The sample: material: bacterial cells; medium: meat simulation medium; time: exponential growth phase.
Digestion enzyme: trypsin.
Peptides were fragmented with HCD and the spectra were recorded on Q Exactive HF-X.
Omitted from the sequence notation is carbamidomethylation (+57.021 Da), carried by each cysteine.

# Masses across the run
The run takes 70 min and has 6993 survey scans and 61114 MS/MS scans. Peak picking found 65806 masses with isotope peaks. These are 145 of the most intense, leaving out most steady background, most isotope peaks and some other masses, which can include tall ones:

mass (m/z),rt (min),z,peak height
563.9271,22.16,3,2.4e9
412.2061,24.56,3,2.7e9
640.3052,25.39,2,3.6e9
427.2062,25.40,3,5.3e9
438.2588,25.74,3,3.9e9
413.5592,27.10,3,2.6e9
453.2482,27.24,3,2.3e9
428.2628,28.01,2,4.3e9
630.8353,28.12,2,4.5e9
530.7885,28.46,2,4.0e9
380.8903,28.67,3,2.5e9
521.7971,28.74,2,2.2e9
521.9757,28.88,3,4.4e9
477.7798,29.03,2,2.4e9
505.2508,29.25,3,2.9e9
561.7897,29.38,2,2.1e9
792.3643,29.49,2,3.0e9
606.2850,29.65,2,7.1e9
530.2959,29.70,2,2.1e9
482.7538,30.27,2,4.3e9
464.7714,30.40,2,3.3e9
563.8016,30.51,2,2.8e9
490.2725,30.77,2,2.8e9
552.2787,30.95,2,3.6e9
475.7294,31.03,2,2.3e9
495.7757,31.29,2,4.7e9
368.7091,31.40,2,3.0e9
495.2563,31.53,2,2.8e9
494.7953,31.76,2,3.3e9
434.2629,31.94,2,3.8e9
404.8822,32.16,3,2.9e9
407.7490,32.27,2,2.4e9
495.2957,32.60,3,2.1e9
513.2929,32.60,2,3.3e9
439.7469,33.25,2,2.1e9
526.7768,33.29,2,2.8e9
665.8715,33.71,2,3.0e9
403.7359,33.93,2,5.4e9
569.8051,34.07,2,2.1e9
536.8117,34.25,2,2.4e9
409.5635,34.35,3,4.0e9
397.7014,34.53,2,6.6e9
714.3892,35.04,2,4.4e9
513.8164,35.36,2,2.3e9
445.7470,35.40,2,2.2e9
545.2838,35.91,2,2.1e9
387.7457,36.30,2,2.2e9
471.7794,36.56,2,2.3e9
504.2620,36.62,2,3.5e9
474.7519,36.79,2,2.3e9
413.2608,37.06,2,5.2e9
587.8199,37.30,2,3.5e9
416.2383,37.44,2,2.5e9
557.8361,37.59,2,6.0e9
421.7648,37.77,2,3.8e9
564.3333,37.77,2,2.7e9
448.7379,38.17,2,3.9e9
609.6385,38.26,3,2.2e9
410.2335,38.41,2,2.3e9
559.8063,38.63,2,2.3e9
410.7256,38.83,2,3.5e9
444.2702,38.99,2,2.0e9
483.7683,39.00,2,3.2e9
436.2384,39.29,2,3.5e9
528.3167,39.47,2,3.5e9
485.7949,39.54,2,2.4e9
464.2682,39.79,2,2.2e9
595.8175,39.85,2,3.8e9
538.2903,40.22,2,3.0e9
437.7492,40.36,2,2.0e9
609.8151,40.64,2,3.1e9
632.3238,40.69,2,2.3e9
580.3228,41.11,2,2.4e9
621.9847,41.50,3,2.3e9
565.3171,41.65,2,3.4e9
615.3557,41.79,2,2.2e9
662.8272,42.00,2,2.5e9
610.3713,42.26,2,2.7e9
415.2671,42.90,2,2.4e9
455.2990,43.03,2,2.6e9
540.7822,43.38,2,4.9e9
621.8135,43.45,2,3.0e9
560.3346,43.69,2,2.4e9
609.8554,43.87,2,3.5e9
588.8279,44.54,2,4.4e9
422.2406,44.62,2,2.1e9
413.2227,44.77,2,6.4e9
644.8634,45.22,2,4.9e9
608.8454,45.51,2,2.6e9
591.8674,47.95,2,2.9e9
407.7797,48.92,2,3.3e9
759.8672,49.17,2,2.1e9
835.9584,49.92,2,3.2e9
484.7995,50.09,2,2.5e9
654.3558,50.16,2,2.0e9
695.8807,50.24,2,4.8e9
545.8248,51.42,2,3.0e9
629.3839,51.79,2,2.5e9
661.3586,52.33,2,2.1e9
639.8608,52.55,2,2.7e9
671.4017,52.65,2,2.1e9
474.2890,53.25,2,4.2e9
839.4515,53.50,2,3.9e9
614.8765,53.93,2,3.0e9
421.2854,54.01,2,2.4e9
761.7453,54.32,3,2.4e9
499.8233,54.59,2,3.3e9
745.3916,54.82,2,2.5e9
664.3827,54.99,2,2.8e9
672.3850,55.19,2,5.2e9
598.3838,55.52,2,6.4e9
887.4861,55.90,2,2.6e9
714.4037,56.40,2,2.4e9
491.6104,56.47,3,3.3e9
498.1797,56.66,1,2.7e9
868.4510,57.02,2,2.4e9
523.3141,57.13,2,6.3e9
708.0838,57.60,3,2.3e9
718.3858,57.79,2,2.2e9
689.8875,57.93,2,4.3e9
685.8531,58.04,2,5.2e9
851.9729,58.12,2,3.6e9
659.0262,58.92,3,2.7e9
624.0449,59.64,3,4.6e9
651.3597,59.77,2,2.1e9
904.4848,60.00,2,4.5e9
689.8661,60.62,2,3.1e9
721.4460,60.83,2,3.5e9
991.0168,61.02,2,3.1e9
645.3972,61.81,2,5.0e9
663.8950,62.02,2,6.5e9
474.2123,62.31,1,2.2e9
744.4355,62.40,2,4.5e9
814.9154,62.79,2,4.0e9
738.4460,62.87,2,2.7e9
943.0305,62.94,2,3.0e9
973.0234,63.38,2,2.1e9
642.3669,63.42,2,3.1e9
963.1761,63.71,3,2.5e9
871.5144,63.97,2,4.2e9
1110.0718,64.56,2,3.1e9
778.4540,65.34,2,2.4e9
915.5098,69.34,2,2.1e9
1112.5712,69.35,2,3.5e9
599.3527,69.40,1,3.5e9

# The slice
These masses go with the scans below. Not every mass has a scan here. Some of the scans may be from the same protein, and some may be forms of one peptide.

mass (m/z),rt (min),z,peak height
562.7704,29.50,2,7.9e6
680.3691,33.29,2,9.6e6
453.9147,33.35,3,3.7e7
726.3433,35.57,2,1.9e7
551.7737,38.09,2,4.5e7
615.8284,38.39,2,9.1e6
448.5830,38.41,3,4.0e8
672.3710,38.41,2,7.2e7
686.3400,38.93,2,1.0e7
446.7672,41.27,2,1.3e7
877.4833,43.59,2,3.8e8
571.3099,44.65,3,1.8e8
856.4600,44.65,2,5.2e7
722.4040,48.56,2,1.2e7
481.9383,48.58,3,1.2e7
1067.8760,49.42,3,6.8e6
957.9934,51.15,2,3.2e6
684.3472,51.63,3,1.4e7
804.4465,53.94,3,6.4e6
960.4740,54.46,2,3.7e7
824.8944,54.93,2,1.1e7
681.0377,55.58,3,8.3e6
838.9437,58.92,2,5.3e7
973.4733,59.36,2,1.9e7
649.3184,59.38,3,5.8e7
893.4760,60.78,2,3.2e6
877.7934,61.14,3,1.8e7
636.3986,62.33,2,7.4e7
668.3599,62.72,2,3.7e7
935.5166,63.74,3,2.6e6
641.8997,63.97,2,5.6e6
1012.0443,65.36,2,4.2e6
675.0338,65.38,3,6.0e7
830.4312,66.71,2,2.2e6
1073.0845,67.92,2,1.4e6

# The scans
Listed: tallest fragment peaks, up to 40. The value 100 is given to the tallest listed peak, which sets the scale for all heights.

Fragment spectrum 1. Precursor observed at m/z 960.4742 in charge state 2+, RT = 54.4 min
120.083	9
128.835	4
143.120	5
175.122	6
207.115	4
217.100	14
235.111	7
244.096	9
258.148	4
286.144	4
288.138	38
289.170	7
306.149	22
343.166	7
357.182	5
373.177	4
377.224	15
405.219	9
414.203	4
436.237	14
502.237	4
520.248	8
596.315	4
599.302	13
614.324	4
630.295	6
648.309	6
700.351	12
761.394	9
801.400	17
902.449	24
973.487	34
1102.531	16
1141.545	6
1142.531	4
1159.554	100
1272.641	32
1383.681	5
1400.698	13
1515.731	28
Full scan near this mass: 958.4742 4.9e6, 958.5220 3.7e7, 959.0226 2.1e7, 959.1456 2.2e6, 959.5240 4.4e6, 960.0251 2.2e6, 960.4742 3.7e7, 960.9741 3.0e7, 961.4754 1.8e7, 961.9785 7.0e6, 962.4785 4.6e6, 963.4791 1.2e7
Best candidate: FSAVDQLGEATTTYFNR
ID confidence: 99%
Peak identities:
175.122 → y1+
436.237 → y3+
599.302 → y4+
700.351 → y5+
801.400 → y6+
902.449 → y7+
973.487 → y8+
1102.531 → y9+
1159.554 → y10+
1272.641 → y11+
1400.698 → y12+
1515.731 → y13+
235.111 → b2+
306.149 → b3+
405.219 → b4+
520.248 → b5+
648.309 → b6+
761.394 → b7+
1141.545 → y10-H2O+
1142.531 → y10-NH3+
1383.681 → y12-NH3+
217.100 → b2-H2O+
288.138 → b3-H2O+
502.237 → b5-H2O+
630.295 → b6-H2O+
207.115 → a2+
377.224 → a4+
244.096 → internal DQ
258.148 → internal SAV
286.144 → internal AVD
343.166 → internal VDQ
357.182 → internal DQL
373.177 → internal SAVD
414.203 → internal AVDQ
120.083 → imm(F)

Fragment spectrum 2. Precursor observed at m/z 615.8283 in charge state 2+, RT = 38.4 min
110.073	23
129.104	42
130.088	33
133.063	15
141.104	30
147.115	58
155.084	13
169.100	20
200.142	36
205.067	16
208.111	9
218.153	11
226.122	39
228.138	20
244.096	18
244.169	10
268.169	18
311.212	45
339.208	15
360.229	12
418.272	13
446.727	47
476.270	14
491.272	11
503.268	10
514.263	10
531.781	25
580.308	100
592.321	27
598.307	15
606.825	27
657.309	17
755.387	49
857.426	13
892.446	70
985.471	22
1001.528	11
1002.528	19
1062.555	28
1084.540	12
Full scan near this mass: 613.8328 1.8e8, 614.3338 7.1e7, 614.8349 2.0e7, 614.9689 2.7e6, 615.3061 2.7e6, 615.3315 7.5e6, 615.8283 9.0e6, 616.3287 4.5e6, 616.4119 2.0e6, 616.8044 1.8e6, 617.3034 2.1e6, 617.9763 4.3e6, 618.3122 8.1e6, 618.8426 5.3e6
Best candidate: APGIHYTMGGVK
ID confidence: 99%
Peak identities:
147.115 → y1+
360.229 → y4+
491.272 → y5+
592.321 → y6+
755.387 → y7+
892.446 → y8+
446.727 → y8++
503.268 → y9++
1062.555 → y10+
531.781 → y10++
580.308 → y11++
169.100 → b2+
226.122 → b3+
339.208 → b4+
476.270 → b5+
985.471 → b10+
1084.540 → b11+
129.104 → y1-H2O+
130.088 → y1-NH3+
208.111 → b3-H2O+
141.104 → a2+
311.212 → a4+
606.825 → p-H2O++
155.084 → internal PG
268.169 → internal PGI
110.073 → imm(H)

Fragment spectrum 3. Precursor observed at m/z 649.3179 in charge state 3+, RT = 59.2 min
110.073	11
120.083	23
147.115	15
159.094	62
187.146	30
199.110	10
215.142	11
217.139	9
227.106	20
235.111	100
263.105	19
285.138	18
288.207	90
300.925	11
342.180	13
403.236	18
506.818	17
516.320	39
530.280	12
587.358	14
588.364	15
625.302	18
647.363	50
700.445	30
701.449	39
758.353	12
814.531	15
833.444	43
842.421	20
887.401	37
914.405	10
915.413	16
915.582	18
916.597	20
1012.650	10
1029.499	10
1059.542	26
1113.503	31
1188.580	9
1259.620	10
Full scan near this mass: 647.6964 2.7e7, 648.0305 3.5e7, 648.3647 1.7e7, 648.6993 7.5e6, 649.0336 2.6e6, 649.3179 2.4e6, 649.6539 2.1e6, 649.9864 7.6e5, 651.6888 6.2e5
Best candidate: DFSLSHAEPEWMLDLR
ID confidence: 99%
Peak identities:
288.207 → y2+
403.236 → y3+
516.320 → y4+
647.363 → y5+
833.444 → y6+
1059.542 → y8+
530.280 → y8++
1188.580 → y9+
1259.620 → y10+
842.421 → y14++
263.105 → b2+
758.353 → b7+
887.401 → b8+
1113.503 → b10+
235.111 → a2+
199.110 → internal EP-CO
227.106 → internal EP
110.073 → imm(H)
120.083 → imm(F)
159.094 → imm(W)

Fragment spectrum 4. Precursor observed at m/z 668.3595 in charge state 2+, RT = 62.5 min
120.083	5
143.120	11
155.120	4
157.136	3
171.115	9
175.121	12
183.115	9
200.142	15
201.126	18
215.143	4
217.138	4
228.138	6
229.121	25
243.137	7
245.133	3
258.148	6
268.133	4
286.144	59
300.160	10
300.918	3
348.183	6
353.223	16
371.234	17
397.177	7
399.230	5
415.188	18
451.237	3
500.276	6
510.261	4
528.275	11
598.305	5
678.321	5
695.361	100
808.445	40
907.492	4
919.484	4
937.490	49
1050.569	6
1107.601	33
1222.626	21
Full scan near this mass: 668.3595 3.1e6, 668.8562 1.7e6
Best candidate: IDGLELPFFER
ID confidence: 99%
Peak identities:
175.121 → y1+
451.237 → y3+
598.305 → y4+
695.361 → y5+
348.183 → y5++
808.445 → y6+
937.490 → y7+
1050.569 → y8+
1107.601 → y9+
1222.626 → y10+
229.121 → b2+
286.144 → b3+
399.230 → b4+
528.275 → b5+
919.484 → y7-H2O+
268.133 → b3-H2O+
510.261 → b5-H2O+
201.126 → a2+
258.148 → a3+
371.234 → a4+
500.276 → a5+
143.120 → internal GL-CO
171.115 → internal GL
215.143 → internal LE-CO
217.138 → internal PF-CO
243.137 → internal LE
245.133 → internal PF
300.160 → internal GLE
415.188 → internal DGLE
120.083 → imm(F)

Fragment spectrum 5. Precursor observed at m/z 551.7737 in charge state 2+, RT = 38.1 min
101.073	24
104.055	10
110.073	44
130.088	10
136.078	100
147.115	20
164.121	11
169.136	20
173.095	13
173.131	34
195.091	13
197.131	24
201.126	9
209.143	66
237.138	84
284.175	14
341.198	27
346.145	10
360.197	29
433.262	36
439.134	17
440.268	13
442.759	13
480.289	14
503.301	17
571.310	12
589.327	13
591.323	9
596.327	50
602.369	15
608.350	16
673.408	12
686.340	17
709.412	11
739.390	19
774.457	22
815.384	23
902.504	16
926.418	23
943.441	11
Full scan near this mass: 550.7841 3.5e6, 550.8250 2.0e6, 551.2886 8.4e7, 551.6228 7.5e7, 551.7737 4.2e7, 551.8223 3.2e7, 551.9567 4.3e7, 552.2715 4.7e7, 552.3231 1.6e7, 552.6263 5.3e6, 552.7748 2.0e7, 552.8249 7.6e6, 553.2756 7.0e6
Best candidate: EAYMQYAVK
ID confidence: 99%
Peak identities:
147.115 → y1+
480.289 → y4+
608.350 → y5+
739.390 → y6+
130.088 → y1-NH3+
591.323 → y5-NH3+
346.145 → b3-H2O+
173.095 → a2+
104.055 → imm(M)
136.078 → imm(Y)

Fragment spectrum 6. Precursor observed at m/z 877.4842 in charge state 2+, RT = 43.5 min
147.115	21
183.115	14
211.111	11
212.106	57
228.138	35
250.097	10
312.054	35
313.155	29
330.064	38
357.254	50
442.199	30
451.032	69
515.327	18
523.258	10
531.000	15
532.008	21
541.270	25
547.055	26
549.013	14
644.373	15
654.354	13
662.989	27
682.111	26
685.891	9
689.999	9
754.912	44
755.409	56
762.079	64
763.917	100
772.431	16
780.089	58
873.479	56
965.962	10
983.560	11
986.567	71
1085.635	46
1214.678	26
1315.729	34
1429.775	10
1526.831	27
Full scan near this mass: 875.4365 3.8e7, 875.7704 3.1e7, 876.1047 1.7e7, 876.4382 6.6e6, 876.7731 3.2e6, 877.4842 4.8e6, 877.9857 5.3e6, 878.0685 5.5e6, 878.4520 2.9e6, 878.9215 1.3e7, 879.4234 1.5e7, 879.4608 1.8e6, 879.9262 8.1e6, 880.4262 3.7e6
Best candidate: INPNTEVLTQEGTPIK
ID confidence: 99%
Peak identities:
147.115 → y1+
357.254 → y3+
515.327 → y5+
644.373 → y6+
772.431 → y7+
873.479 → y8+
986.567 → y9+
1085.635 → y10+
1214.678 → y11+
1315.729 → y12+
1429.775 → y13+
1526.831 → y14+
763.917 → y14++
228.138 → b2+
755.409 → y7-NH3+
754.912 → y14-H2O++
211.111 → b2-NH3+
523.258 → b5-NH3+
212.106 → internal NP
313.155 → internal PNT
442.199 → internal PNTE
541.270 → internal PNTEV
654.354 → internal PNTEVL

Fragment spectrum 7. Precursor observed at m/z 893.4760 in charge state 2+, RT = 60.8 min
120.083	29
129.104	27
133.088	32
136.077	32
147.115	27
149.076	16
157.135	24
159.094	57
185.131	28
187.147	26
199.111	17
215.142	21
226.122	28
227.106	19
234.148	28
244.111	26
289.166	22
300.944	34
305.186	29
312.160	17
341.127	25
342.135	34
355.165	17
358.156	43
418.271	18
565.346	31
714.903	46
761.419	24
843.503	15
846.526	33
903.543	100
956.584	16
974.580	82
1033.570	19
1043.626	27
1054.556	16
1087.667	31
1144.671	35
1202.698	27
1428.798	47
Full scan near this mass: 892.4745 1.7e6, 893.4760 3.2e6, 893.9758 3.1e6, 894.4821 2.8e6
Best candidate: WGNPEDLAGPAIFLASK
ID confidence: 99%
Peak identities:
147.115 → y1+
234.148 → y2+
305.186 → y3+
418.271 → y4+
565.346 → y5+
846.526 → y8+
903.543 → y9+
974.580 → y10+
1087.667 → y11+
1202.698 → y12+
1428.798 → y14+
714.903 → y14++
244.111 → b2+
358.156 → b3+
129.104 → y1-H2O+
341.127 → b3-NH3+
157.135 → internal LA-CO
185.131 → internal LA
199.111 → internal PE-CO
226.122 → internal AGP
227.106 → internal PE
342.135 → internal PED
120.083 → imm(F)
159.094 → imm(W)

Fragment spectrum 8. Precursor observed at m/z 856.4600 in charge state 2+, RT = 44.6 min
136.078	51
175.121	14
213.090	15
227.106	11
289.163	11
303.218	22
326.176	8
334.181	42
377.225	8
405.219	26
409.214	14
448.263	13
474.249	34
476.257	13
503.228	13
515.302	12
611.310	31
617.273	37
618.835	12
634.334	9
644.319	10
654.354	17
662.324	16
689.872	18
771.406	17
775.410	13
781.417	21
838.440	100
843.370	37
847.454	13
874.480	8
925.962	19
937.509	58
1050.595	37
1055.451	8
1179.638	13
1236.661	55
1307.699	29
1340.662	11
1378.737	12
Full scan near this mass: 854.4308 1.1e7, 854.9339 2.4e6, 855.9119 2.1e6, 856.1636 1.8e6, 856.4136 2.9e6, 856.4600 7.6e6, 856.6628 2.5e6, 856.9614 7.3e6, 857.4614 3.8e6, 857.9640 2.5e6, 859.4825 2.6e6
Best candidate: GLYAAGELVGGLHGQNR
ID confidence: 99%
Peak identities:
175.121 → y1+
289.163 → y2+
474.249 → y4+
611.310 → y5+
781.417 → y7+
838.440 → y8+
937.509 → y9+
1050.595 → y10+
1179.638 → y11+
1236.661 → y12+
618.835 → y12++
1307.699 → y13+
654.354 → y13++
1378.737 → y14+
689.872 → y14++
771.406 → y15++
334.181 → b3+
405.219 → b4+
476.257 → b5+
662.324 → b7+
775.410 → b8+
874.480 → b9+
644.319 → b7-H2O+
377.225 → a4+
448.263 → a5+
847.454 → p-H2O++
136.078 → imm(Y)
Probably mixed in: RSSGDNPEPDLTVSDPEGLNPADNGELEPDKR [z=4] - y2+ 303.218, b5+ 503.228, y4+ 515.302, b6+ 617.273, b8+ 843.370, b10+ 1055.451, y12+ 1340.662

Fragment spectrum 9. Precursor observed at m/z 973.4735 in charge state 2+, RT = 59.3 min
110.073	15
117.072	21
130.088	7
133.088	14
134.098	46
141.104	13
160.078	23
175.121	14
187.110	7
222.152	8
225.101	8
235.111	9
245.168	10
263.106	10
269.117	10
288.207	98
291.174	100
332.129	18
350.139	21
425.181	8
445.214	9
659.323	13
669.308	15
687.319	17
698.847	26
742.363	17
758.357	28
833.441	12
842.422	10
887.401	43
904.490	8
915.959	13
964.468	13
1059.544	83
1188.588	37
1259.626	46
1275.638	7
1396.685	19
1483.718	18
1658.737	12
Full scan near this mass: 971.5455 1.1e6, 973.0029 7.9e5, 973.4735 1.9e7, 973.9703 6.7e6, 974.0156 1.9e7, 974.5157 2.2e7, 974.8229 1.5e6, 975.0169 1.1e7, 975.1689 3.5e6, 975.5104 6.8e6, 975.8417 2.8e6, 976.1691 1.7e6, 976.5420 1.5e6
The same neutral mass as scan 3, in a different charge state and at about the same time. Shared peaks include that scan's b7+, b8+, y2+, y6+, y8+, y9+, y10+ and y14++.
Best candidate: DFSLSHAEPEWMLDLR
ID confidence: 99%
Peak identities:
175.121 → y1+
288.207 → y2+
833.441 → y6+
1059.544 → y8+
1188.588 → y9+
1259.626 → y10+
1396.685 → y11+
698.847 → y11++
1483.718 → y12+
742.363 → y12++
842.422 → y14++
915.959 → y15++
263.106 → b2+
350.139 → b3+
687.319 → b6+
758.357 → b7+
887.401 → b8+
1658.737 → b14+
332.129 → b3-H2O+
445.214 → b4-H2O+
669.308 → b6-H2O+
235.111 → a2+
659.323 → a6+
964.468 → p-H2O++
225.101 → internal SH
425.181 → internal SHAE
110.073 → imm(H)

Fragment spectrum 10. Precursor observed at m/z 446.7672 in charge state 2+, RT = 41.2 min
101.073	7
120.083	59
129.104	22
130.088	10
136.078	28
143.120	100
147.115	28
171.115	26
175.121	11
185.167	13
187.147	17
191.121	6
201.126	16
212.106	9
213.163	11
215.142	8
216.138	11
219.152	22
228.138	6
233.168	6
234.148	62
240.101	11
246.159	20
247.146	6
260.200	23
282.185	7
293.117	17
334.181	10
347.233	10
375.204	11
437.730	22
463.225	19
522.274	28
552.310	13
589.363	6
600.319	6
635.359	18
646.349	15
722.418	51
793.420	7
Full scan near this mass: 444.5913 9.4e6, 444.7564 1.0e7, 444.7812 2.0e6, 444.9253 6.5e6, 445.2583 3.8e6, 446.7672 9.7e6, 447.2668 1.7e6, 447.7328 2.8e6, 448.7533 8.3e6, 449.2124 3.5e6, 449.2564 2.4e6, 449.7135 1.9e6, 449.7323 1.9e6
Best candidate: AVGIYEIK
ID confidence: 98%
Peak identities:
147.115 → y1+
260.200 → y2+
552.310 → y4+
722.418 → y6+
171.115 → b2+
228.138 → b3+
129.104 → y1-H2O+
130.088 → y1-NH3+
143.120 → a2+
334.181 → internal GIY
463.225 → internal GIYE
136.078 → imm(Y)

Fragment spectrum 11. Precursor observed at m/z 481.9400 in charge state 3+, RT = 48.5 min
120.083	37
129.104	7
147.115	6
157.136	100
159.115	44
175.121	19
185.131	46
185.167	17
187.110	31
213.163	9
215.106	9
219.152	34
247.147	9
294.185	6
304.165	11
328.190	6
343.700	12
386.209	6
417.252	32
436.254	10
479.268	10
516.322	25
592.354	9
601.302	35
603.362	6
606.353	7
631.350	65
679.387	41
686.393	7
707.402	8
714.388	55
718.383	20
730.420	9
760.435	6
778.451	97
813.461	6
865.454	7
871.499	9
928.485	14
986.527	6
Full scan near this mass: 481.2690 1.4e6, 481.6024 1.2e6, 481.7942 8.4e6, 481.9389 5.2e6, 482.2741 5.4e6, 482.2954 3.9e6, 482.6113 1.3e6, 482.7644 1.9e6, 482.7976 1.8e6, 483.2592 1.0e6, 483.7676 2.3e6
Best candidate: SVREELVDVIER
ID confidence: 99%
Peak identities:
175.121 → y1+
304.165 → y2+
417.252 → y3+
516.322 → y4+
631.350 → y5+
730.420 → y6+
187.110 → b2+
601.302 → b5+
714.388 → b6+
813.461 → b7+
928.485 → b8+
159.115 → a2+
686.393 → a6+
328.190 → internal LVD
Probably mixed in: AIVSINAFK [z=2] - y1+ 147.115, b2+ 185.131, y2+ 294.185, y4+ 479.268, y5+ 592.354, y6+ 679.387, y7+ 778.451

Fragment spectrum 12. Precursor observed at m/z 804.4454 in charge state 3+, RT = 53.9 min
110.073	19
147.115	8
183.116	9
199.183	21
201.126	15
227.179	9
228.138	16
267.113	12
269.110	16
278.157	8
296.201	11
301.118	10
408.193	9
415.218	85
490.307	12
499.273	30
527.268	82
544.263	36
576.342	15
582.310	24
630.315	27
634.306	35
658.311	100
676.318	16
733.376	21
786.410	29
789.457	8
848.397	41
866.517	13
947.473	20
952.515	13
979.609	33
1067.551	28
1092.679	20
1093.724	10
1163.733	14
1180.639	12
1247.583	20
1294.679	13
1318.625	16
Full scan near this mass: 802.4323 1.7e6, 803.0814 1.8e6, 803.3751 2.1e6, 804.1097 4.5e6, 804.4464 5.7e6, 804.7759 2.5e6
Best candidate: LIDGRPITLIAN[Deamidated]GQVDVGECLR via the M+1 peak
ID confidence: 85%
Peak identities:
634.306 → y5+
733.376 → y6+
848.397 → y7+
947.473 → y8+
1247.583 → y11+
1318.625 → y12+
227.179 → b2+
866.517 → b8+
979.609 → b9+
490.307 → b9++
1092.679 → b10+
1163.733 → b11+
199.183 → a2+
301.118 → internal N[Deamidated]GQ

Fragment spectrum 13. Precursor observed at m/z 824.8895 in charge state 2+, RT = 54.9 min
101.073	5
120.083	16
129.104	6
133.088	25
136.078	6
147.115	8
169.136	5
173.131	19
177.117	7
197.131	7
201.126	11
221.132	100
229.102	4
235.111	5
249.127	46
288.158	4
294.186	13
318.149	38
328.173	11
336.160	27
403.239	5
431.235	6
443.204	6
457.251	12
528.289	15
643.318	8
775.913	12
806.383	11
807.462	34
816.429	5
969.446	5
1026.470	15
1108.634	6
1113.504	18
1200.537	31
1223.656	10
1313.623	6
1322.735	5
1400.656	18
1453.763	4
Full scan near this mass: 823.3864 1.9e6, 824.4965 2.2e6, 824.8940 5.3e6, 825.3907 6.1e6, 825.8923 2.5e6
Best candidate: unidentified

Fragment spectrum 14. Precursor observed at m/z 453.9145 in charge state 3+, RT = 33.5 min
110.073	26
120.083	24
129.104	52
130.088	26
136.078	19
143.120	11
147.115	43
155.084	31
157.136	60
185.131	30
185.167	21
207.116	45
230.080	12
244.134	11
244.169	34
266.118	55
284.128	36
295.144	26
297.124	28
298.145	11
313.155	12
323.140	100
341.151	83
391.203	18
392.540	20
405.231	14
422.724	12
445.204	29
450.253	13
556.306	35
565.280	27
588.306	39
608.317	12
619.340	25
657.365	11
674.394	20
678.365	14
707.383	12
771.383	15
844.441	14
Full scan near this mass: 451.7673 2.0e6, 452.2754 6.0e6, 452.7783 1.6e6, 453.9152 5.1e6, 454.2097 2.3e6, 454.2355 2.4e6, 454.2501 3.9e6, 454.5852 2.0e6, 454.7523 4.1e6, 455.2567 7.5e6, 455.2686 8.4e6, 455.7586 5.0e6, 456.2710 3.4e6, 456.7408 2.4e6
Best candidate: IAPGIHYTM[Oxidation]GGVK
ID confidence: 90%
Peak identities:
147.115 → y1+
608.317 → y6+
771.383 → y7+
588.306 → y11++
392.540 → y11+++
185.131 → b2+
129.104 → y1-H2O+
130.088 → y1-NH3+
707.383 → y7-CH4SO+
844.441 → y8-CH4SO+
556.306 → y11-CH4SO++
157.136 → a2+
405.231 → internal PGIH
110.073 → imm(H)
136.078 → imm(Y)

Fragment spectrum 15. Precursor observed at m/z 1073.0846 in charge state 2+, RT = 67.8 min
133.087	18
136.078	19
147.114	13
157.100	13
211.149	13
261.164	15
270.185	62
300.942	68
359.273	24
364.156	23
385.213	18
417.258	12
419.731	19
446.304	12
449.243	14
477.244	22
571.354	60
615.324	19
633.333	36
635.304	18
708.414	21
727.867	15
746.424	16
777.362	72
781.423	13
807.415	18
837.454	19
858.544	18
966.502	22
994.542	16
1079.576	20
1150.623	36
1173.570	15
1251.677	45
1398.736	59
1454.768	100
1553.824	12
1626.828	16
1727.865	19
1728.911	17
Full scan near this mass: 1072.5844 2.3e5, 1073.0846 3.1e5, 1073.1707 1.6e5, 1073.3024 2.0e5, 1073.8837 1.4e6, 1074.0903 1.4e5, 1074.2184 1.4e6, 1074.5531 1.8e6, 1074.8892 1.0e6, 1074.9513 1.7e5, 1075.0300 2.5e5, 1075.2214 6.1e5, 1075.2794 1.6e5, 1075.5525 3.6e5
Best candidate: GVIFTDIFTALEEHPDLVK via the M+1 peak
ID confidence: 99%
Peak identities:
147.114 → y1+
359.273 → y3+
571.354 → y5+
708.414 → y6+
837.454 → y7+
966.502 → y8+
1079.576 → y9+
1150.623 → y10+
1251.677 → y11+
1398.736 → y12+
1626.828 → y14+
157.100 → b2+
270.185 → b3+
417.258 → b4+
633.333 → b6+
746.424 → b7+
994.542 → b9+
615.324 → b6-H2O+
261.164 → internal IF
364.156 → internal FTD
477.244 → internal IFTD

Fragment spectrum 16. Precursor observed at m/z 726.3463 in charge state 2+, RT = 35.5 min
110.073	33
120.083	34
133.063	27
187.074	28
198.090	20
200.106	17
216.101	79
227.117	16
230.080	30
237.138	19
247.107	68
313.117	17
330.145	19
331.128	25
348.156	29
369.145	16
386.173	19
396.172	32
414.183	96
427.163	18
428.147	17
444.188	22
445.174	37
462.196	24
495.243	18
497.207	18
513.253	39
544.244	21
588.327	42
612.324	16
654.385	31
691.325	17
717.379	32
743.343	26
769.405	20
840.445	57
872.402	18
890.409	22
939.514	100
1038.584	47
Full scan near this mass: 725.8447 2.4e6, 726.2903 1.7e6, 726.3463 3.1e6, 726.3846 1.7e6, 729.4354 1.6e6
Best candidate: QAGEQSAAFVNTNN via the M+1 peak
ID confidence: 99%
Peak identities:
133.063 → y1+
247.107 → y2+
348.156 → y3+
200.106 → b2+
386.173 → b4+
743.343 → b8+
890.409 → b9+
230.080 → y2-NH3+
330.145 → y3-H2O+
331.128 → y3-NH3+
444.188 → y4-H2O+
445.174 → y4-NH3+
544.244 → y5-NH3+
369.145 → b4-NH3+
497.207 → b5-NH3+
872.402 → b9-H2O+
120.083 → imm(F)

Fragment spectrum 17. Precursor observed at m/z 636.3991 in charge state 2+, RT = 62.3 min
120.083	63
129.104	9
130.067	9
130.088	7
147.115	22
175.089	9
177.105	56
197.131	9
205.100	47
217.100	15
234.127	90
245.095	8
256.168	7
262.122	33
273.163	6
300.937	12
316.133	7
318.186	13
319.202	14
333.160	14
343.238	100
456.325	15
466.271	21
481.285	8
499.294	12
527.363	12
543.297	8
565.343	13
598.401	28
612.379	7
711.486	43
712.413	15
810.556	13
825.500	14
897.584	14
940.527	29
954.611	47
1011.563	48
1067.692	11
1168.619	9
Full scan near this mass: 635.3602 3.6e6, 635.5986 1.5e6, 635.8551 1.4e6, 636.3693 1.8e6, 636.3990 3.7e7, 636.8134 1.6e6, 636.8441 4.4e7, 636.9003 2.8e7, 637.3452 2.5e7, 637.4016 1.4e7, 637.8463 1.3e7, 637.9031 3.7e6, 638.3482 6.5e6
Best candidate: GFLGSVIAAIPVK
ID confidence: 99%
Peak identities:
147.115 → y1+
343.238 → y3+
456.325 → y4+
527.363 → y5+
598.401 → y6+
711.486 → y7+
810.556 → y8+
897.584 → y9+
954.611 → y10+
1067.692 → y11+
205.100 → b2+
318.186 → b3+
129.104 → y1-H2O+
130.088 → y1-NH3+
543.297 → b6-H2O+
177.105 → a2+
197.131 → internal PV
256.168 → internal IAA
120.083 → imm(F)

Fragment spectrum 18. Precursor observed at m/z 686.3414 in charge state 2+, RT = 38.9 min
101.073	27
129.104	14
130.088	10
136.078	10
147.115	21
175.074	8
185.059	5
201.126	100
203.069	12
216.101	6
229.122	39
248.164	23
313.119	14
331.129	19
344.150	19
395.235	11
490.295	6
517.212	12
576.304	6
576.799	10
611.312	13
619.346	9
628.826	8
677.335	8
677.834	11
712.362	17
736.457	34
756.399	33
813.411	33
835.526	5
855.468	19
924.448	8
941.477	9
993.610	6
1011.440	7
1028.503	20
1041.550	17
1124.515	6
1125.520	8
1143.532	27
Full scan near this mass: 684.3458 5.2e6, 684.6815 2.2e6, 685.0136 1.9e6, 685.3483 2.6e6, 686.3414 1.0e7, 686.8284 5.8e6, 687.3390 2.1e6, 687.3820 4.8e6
Best candidate: DSQWVHEELTK
ID confidence: 99%
Peak identities:
147.115 → y1+
248.164 → y2+
490.295 → y4+
756.399 → y6+
855.468 → y7+
1041.550 → y8+
628.826 → y10++
203.069 → b2+
331.129 → b3+
517.212 → b4+
1011.440 → b8+
1124.515 → b9+
129.104 → y1-H2O+
130.088 → y1-NH3+
576.304 → y9-H2O++
576.799 → y9-NH3++
185.059 → b2-H2O+
313.119 → b3-H2O+
175.074 → a2+
677.335 → p-H2O++
101.073 → imm(Q)
677.834 → p-H2O++ iso1
1125.520 → b9+ iso1

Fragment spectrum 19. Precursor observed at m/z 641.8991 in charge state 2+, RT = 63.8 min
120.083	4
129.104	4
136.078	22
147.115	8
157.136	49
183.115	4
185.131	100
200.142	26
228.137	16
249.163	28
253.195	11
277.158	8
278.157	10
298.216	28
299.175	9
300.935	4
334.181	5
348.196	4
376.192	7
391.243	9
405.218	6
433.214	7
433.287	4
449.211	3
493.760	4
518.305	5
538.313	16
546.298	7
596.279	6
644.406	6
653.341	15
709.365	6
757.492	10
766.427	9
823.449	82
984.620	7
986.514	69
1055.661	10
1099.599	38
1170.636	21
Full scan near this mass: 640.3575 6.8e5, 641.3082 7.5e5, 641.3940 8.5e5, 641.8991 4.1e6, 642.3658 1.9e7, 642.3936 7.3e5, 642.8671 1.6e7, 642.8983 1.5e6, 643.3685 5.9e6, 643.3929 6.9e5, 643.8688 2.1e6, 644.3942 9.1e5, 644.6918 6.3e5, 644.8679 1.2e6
Best candidate: NLANIIVEVVAK
ID confidence: 75%
Peak identities:
147.115 → y1+
644.406 → y6+
757.492 → y7+
984.620 → y9+
1055.661 → y10+
228.137 → b2+
299.175 → b3+
129.104 → y1-H2O+
200.142 → a2+

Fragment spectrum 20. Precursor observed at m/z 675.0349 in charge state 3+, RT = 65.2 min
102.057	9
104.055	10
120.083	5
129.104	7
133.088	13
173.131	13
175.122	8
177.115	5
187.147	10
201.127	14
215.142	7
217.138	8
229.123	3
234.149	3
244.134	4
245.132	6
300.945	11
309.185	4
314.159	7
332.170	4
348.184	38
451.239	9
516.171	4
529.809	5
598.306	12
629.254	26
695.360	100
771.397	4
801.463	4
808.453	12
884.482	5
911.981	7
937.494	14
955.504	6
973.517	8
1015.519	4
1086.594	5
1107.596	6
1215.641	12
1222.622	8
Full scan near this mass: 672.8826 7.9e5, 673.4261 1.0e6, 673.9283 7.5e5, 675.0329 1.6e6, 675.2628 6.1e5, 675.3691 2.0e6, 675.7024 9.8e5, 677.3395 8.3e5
Against scan 4, this peptide measures about 687.38 Da heavier. Recurring here: that scan's y3+, y4+, y5+, y5++, y6+, y7+, y9+ and y10+. Moved by the same mass: that scan's b3+ to 973.517 (b9+ here), b4+ to 1086.594 (b10+ here), b5+ to 1215.641 (b11+ here).
Best candidate: LSMLDKIDGLELPFFER
ID confidence: 99%
Peak identities:
175.122 → y1+
451.239 → y3+
598.306 → y4+
695.360 → y5+
348.184 → y5++
808.453 → y6+
937.494 → y7+
1107.596 → y9+
1222.622 → y10+
911.981 → y15++
955.504 → y16++
201.127 → b2+
332.170 → b3+
801.463 → b7+
973.517 → b9+
1086.594 → b10+
1215.641 → b11+
314.159 → b3-H2O+
173.131 → a2+
217.138 → internal PF-CO
229.123 → internal LD
244.134 → internal DK
245.132 → internal PF
102.057 → imm(E)
104.055 → imm(M)
120.083 → imm(F)

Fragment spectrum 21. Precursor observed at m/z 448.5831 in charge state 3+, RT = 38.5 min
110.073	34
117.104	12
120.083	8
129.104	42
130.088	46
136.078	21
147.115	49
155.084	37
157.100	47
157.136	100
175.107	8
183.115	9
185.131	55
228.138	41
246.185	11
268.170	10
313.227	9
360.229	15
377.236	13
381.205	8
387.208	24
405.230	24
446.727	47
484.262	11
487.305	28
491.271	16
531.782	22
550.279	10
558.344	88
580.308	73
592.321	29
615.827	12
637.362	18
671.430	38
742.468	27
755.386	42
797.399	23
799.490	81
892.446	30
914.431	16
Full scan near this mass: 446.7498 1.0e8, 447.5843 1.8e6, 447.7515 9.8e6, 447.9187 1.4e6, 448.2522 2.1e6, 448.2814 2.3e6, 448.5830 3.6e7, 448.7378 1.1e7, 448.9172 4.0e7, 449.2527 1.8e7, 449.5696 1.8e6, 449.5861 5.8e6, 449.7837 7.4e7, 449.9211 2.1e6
Against scan 14, the neutral mass is about 15.99 Da lighter. Recurring here: that scan's b2+ and y1+. Moved by the same mass, divided by the ion's charge: scan 14's y6+ to 592.321, y7+ to 755.386, y11++ to 580.308, y11+++ to 387.208.
Best candidate: IAPGIHYTMGGVK
ID confidence: 99%
Peak identities:
147.115 → y1+
246.185 → y2+
360.229 → y4+
491.271 → y5+
592.321 → y6+
755.386 → y7+
892.446 → y8+
446.727 → y8++
531.782 → y10++
580.308 → y11++
387.208 → y11+++
615.827 → y12++
185.131 → b2+
129.104 → y1-H2O+
130.088 → y1-NH3+
157.136 → a2+
155.084 → internal PG
157.100 → internal GV
268.170 → internal PGI
405.230 → internal PGIH
110.073 → imm(H)
136.078 → imm(Y)

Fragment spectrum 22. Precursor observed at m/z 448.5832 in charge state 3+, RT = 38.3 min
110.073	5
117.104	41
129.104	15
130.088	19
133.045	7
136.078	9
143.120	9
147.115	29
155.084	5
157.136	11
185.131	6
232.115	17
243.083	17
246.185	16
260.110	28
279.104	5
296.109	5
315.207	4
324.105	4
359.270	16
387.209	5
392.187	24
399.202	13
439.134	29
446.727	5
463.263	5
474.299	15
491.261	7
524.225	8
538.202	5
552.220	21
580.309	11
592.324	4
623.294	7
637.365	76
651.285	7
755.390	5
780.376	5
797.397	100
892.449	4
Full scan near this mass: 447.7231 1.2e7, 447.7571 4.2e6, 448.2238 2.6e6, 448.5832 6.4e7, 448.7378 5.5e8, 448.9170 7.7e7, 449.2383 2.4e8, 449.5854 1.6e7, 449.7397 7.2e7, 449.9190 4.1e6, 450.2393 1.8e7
The same precursor as scan 21 and at about the same time. The peaks in common include scan 21's y1+, y2+, y6+, y7+, y8+, y8++, y11++ and y11+++.
Best candidate: IAPGIHYTMGGVK
ID confidence: 99%
Peak identities:
147.115 → y1+
246.185 → y2+
592.324 → y6+
755.390 → y7+
892.449 → y8+
446.727 → y8++
580.309 → y11++
387.209 → y11+++
185.131 → b2+
129.104 → y1-H2O+
130.088 → y1-NH3+
157.136 → a2+
110.073 → imm(H)
136.078 → imm(Y)
Probably mixed in: VCYDLVK [z=2] - b2+ 260.110, y3+ 359.270, y4+ 474.299, b4+ 538.202, y5+ 637.365, y6+ 797.397

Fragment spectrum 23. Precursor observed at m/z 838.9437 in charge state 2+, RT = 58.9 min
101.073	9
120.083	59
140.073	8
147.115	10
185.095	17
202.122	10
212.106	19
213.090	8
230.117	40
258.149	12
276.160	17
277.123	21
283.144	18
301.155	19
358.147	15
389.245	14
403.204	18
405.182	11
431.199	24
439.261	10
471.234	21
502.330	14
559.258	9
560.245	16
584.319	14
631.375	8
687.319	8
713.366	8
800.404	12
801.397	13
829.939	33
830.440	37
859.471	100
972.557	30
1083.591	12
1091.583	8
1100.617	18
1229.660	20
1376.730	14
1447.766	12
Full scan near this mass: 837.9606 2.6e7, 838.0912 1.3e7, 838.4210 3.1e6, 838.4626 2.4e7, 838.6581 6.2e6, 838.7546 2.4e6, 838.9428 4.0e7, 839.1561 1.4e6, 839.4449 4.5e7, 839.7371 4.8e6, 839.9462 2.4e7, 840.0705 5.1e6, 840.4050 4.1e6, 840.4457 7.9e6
Best candidate: QTAFEQLPMELIEK
ID confidence: 99%
Peak identities:
147.115 → y1+
276.160 → y2+
389.245 → y3+
502.330 → y4+
631.375 → y5+
859.471 → y7+
972.557 → y8+
1100.617 → y9+
1229.660 → y10+
1376.730 → y11+
1447.766 → y12+
230.117 → b2+
301.155 → b3+
258.149 → y2-H2O+
1083.591 → y9-NH3+
212.106 → b2-H2O+
213.090 → b2-NH3+
283.144 → b3-H2O+
431.199 → b4-NH3+
559.258 → b5-H2O+
560.245 → b5-NH3+
687.319 → b6-H2O+
800.404 → b7-H2O+
101.073 → a1+
202.122 → a2+
829.939 → p-H2O++
277.123 → internal FE
358.147 → internal PME
405.182 → internal FEQ
471.234 → internal LPME
584.319 → internal PMELI
713.366 → internal PMELIE
120.083 → imm(F)
830.440 → p-H2O++ iso1

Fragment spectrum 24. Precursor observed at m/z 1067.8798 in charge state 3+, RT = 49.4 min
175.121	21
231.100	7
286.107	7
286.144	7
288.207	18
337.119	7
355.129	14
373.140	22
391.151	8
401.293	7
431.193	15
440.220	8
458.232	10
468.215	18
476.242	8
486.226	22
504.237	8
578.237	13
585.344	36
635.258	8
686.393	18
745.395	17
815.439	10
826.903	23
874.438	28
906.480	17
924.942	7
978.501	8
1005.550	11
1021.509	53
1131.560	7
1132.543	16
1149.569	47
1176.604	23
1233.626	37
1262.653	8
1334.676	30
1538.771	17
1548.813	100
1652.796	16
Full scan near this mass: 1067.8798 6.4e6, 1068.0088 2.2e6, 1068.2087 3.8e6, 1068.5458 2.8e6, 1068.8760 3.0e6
Best candidate: not identified

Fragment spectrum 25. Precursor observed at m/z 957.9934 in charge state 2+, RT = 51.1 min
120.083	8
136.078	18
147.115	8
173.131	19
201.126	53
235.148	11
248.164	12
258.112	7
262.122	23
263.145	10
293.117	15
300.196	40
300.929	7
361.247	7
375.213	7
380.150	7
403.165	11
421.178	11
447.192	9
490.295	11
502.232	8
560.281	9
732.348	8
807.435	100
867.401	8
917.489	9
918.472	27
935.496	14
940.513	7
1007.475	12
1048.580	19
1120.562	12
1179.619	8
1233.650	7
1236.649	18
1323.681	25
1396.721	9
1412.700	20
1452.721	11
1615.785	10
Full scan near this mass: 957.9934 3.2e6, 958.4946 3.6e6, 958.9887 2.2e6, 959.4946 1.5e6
Best candidate: SLVYESGMIQPGYEITK
ID confidence: 99%
Peak identities:
147.115 → y1+
248.164 → y2+
361.247 → y3+
490.295 → y4+
807.435 → y7+
935.496 → y8+
1048.580 → y9+
1179.619 → y10+
1236.649 → y11+
1323.681 → y12+
1452.721 → y13+
1615.785 → y14+
201.126 → b2+
300.196 → b3+
867.401 → b8+
917.489 → y8-H2O+
918.472 → y8-NH3+
173.131 → a2+
235.148 → internal VY-CO
263.145 → internal VY
293.117 → internal YE
380.150 → internal YES
447.192 → internal PGYE
560.281 → internal PGYEI
136.078 → imm(Y)

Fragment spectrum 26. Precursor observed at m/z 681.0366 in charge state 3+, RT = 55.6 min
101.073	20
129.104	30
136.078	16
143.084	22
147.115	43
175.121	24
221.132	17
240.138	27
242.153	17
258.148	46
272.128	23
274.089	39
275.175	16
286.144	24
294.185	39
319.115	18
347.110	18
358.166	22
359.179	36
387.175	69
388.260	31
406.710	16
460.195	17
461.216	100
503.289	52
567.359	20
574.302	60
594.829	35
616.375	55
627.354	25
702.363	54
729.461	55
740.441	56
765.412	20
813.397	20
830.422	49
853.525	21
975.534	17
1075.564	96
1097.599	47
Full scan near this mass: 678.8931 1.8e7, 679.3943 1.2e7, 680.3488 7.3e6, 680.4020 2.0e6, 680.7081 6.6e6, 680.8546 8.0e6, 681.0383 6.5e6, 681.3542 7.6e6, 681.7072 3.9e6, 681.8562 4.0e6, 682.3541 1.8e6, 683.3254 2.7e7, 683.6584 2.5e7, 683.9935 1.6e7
Best candidate: unidentified

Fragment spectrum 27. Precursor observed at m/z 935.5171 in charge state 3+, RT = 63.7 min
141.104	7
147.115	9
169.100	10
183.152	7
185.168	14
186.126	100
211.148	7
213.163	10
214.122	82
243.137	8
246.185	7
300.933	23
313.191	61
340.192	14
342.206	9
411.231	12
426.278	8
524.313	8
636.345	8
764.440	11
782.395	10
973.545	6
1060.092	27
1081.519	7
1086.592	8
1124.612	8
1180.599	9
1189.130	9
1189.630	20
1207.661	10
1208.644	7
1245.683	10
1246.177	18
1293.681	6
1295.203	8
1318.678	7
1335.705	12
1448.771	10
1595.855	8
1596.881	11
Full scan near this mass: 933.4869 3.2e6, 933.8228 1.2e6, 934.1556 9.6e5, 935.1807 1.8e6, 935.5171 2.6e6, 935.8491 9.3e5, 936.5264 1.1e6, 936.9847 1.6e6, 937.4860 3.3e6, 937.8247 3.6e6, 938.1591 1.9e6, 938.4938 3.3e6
Best candidate: NVVIEEPLEALFIQNSEIKENFVK via the M+2 peak
ID confidence: 99%
Peak identities:
147.115 → y1+
246.185 → y2+
636.345 → y5+
764.440 → y6+
1335.705 → y11+
1595.855 → y13+
1060.092 → y18++
1124.612 → y19++
1189.130 → y20++
1245.683 → y21++
1295.203 → y22++
214.122 → b2+
313.191 → b3+
426.278 → b4+
1207.661 → b11+
1189.630 → y10-H2O+
1318.678 → y11-NH3+
186.126 → a2+
183.152 → internal PL-CO
185.168 → internal VI-CO
211.148 → internal PL
213.163 → internal VI
243.137 → internal IE
340.192 → internal EPL
342.206 → internal VIE
411.231 → internal PLEA
524.313 → internal PLEAL
1246.177 → y21++ iso1

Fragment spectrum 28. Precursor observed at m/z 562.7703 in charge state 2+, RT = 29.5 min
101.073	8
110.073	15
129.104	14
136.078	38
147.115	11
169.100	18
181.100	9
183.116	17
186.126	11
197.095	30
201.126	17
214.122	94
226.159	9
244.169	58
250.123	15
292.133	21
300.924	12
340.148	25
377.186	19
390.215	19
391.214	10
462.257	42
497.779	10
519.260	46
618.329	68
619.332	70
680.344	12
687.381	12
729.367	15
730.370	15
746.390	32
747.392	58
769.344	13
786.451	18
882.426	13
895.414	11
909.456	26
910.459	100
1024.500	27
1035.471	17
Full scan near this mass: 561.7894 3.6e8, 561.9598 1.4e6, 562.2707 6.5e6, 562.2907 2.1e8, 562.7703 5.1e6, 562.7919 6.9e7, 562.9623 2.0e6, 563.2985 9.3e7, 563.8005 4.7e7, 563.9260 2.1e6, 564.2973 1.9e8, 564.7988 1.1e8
Best candidate: none found

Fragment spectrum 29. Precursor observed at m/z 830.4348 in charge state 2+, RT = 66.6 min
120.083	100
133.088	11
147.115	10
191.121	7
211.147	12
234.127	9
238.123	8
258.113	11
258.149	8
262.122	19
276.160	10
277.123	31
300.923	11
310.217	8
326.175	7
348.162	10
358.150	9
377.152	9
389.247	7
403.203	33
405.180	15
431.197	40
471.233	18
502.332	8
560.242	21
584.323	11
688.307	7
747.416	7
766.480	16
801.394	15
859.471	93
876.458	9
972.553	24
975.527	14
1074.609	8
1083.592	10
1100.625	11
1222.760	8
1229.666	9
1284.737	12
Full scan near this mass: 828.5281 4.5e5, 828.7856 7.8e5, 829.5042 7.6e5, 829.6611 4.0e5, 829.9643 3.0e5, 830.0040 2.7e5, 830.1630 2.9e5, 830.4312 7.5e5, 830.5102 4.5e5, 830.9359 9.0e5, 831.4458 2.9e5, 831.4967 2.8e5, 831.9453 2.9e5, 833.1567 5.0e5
Against scan 23, this peptide measures about 17.02 Da lighter. The peaks in common include scan 23's y1+, y2+, y3+, y4+, y7+, y8+, y9+ and y10+.
Best candidate: [Gln->pyro-Glu]-QTAFEQLPMELIEK
ID confidence: 99%
Peak identities:
147.115 → y1+
276.160 → y2+
389.247 → y3+
502.332 → y4+
859.471 → y7+
972.553 → y8+
1100.625 → y9+
1229.666 → y10+
431.197 → b4+
560.242 → b5+
688.307 → b6+
801.394 → b7+
258.149 → y2-H2O+
1083.592 → y9-NH3+
403.203 → a4+
211.147 → internal LP
258.113 → internal EQ
277.123 → internal FE
348.162 → internal AFE
358.150 → internal PME
471.233 → internal LPME
584.323 → internal PMELI
120.083 → imm(F)
Probably mixed in: NFDPLVVEGLVEAMK [z=2] - b2+ 262.122, b3+ 377.152, y7+ 747.416, y8+ 876.458, y9+ 975.527, y10+ 1074.609, y12+ 1284.737

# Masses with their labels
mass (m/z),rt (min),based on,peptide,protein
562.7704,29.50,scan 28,unknown,-
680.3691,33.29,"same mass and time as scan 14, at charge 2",IAPGIHYTM[Oxidation]GGVK,Flavocytochrome c (A0A5F0MG62)
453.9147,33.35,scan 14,IAPGIHYTM[Oxidation]GGVK,Flavocytochrome c (A0A5F0MG62)
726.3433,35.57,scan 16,QAGEQSAAFVNTNN via the M+1 peak,Flavocytochrome c (A0A5F0MG62)
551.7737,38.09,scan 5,EAYMQYAVK,sufD
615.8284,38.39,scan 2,APGIHYTMGGVK,Flavocytochrome c (A0A5F0MG62)
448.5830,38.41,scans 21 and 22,IAPGIHYTMGGVK,Flavocytochrome c (A0A5F0MG62)
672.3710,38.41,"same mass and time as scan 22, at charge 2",IAPGIHYTMGGVK,Flavocytochrome c (A0A5F0MG62)
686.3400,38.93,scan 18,DSQWVHEELTK,DUF421 domain-containing protein (A0A2R8A2P5)
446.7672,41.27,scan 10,AVGIYEIK,DUF421 domain-containing protein (A0A2R8A2P5)
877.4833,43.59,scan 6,INPNTEVLTQEGTPIK,Flavocytochrome c (A0A5F0MG62)
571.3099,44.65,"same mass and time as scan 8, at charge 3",GLYAAGELVGGLHGQNR,Flavocytochrome c (A0A5F0MG62)
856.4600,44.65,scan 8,GLYAAGELVGGLHGQNR,Flavocytochrome c (A0A5F0MG62)
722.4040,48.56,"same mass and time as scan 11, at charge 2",SVREELVDVIER,sufD
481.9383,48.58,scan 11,SVREELVDVIER,sufD
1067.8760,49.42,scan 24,unknown,-
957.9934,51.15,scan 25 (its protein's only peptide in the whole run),SLVYESGMIQPGYEITK,Uncharacterized protein (A0A5F0N6A1) (rests on one peptide)
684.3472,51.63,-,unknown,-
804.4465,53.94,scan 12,LIDGRPITLIAN[Deamidated]GQVDVGECLR via the M+1 peak,DUF421 domain-containing protein (A0A2R8A2P5)
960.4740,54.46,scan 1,FSAVDQLGEATTTYFNR,sufD
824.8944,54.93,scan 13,unknown,-
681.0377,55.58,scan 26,unknown,-
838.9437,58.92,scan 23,QTAFEQLPMELIEK,sufD
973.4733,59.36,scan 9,DFSLSHAEPEWMLDLR,sufD
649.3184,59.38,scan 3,DFSLSHAEPEWMLDLR,sufD
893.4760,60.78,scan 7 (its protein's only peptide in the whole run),WGNPEDLAGPAIFLASK,Gluconate 5-dehydrogenase (A0A5F0MFD5) (rests on one peptide)
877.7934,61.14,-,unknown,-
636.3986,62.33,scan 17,GFLGSVIAAIPVK,sufD
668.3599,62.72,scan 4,IDGLELPFFER,sufD
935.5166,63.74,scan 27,NVVIEEPLEALFIQNSEIKENFVK via the M+2 peak,sufD
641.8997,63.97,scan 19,NLANIIVEVVAK (uncertain),"sufD, if the peptide is right"
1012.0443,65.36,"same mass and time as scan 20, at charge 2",LSMLDKIDGLELPFFER,sufD
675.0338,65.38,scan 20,LSMLDKIDGLELPFFER,sufD
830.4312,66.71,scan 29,[Gln->pyro-Glu]-QTAFEQLPMELIEK,sufD
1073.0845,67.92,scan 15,GVIFTDIFTALEEHPDLVK via the M+1 peak,sufD

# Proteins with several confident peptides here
- Scans 1, 3, 4, 5, 9, 11, 15, 17, 20, 23, 27 and 29: 10 peptides of Fe-S cluster assembly protein SufD (sufD, A0A5F0MEG0). These scans cover residues 15-47, 90-131, 156-179, 223-239 and 400-424 of its 428 residues. Scan 19 may belong here too.
- Scans 2, 6, 8, 14, 16, 21 and 22: 5 peptides of Flavocytochrome c (CKN69_03050, A0A5F0MG62). These scans cover residues 435-480 and 495-508 of its 508 residues.
- Scans 10, 12 and 18: 3 peptides of DUF421 domain-containing protein (CKN69_06230, A0A2R8A2P5). These scans cover residues 89-110, 124-131 and 175-185 of its 209 residues.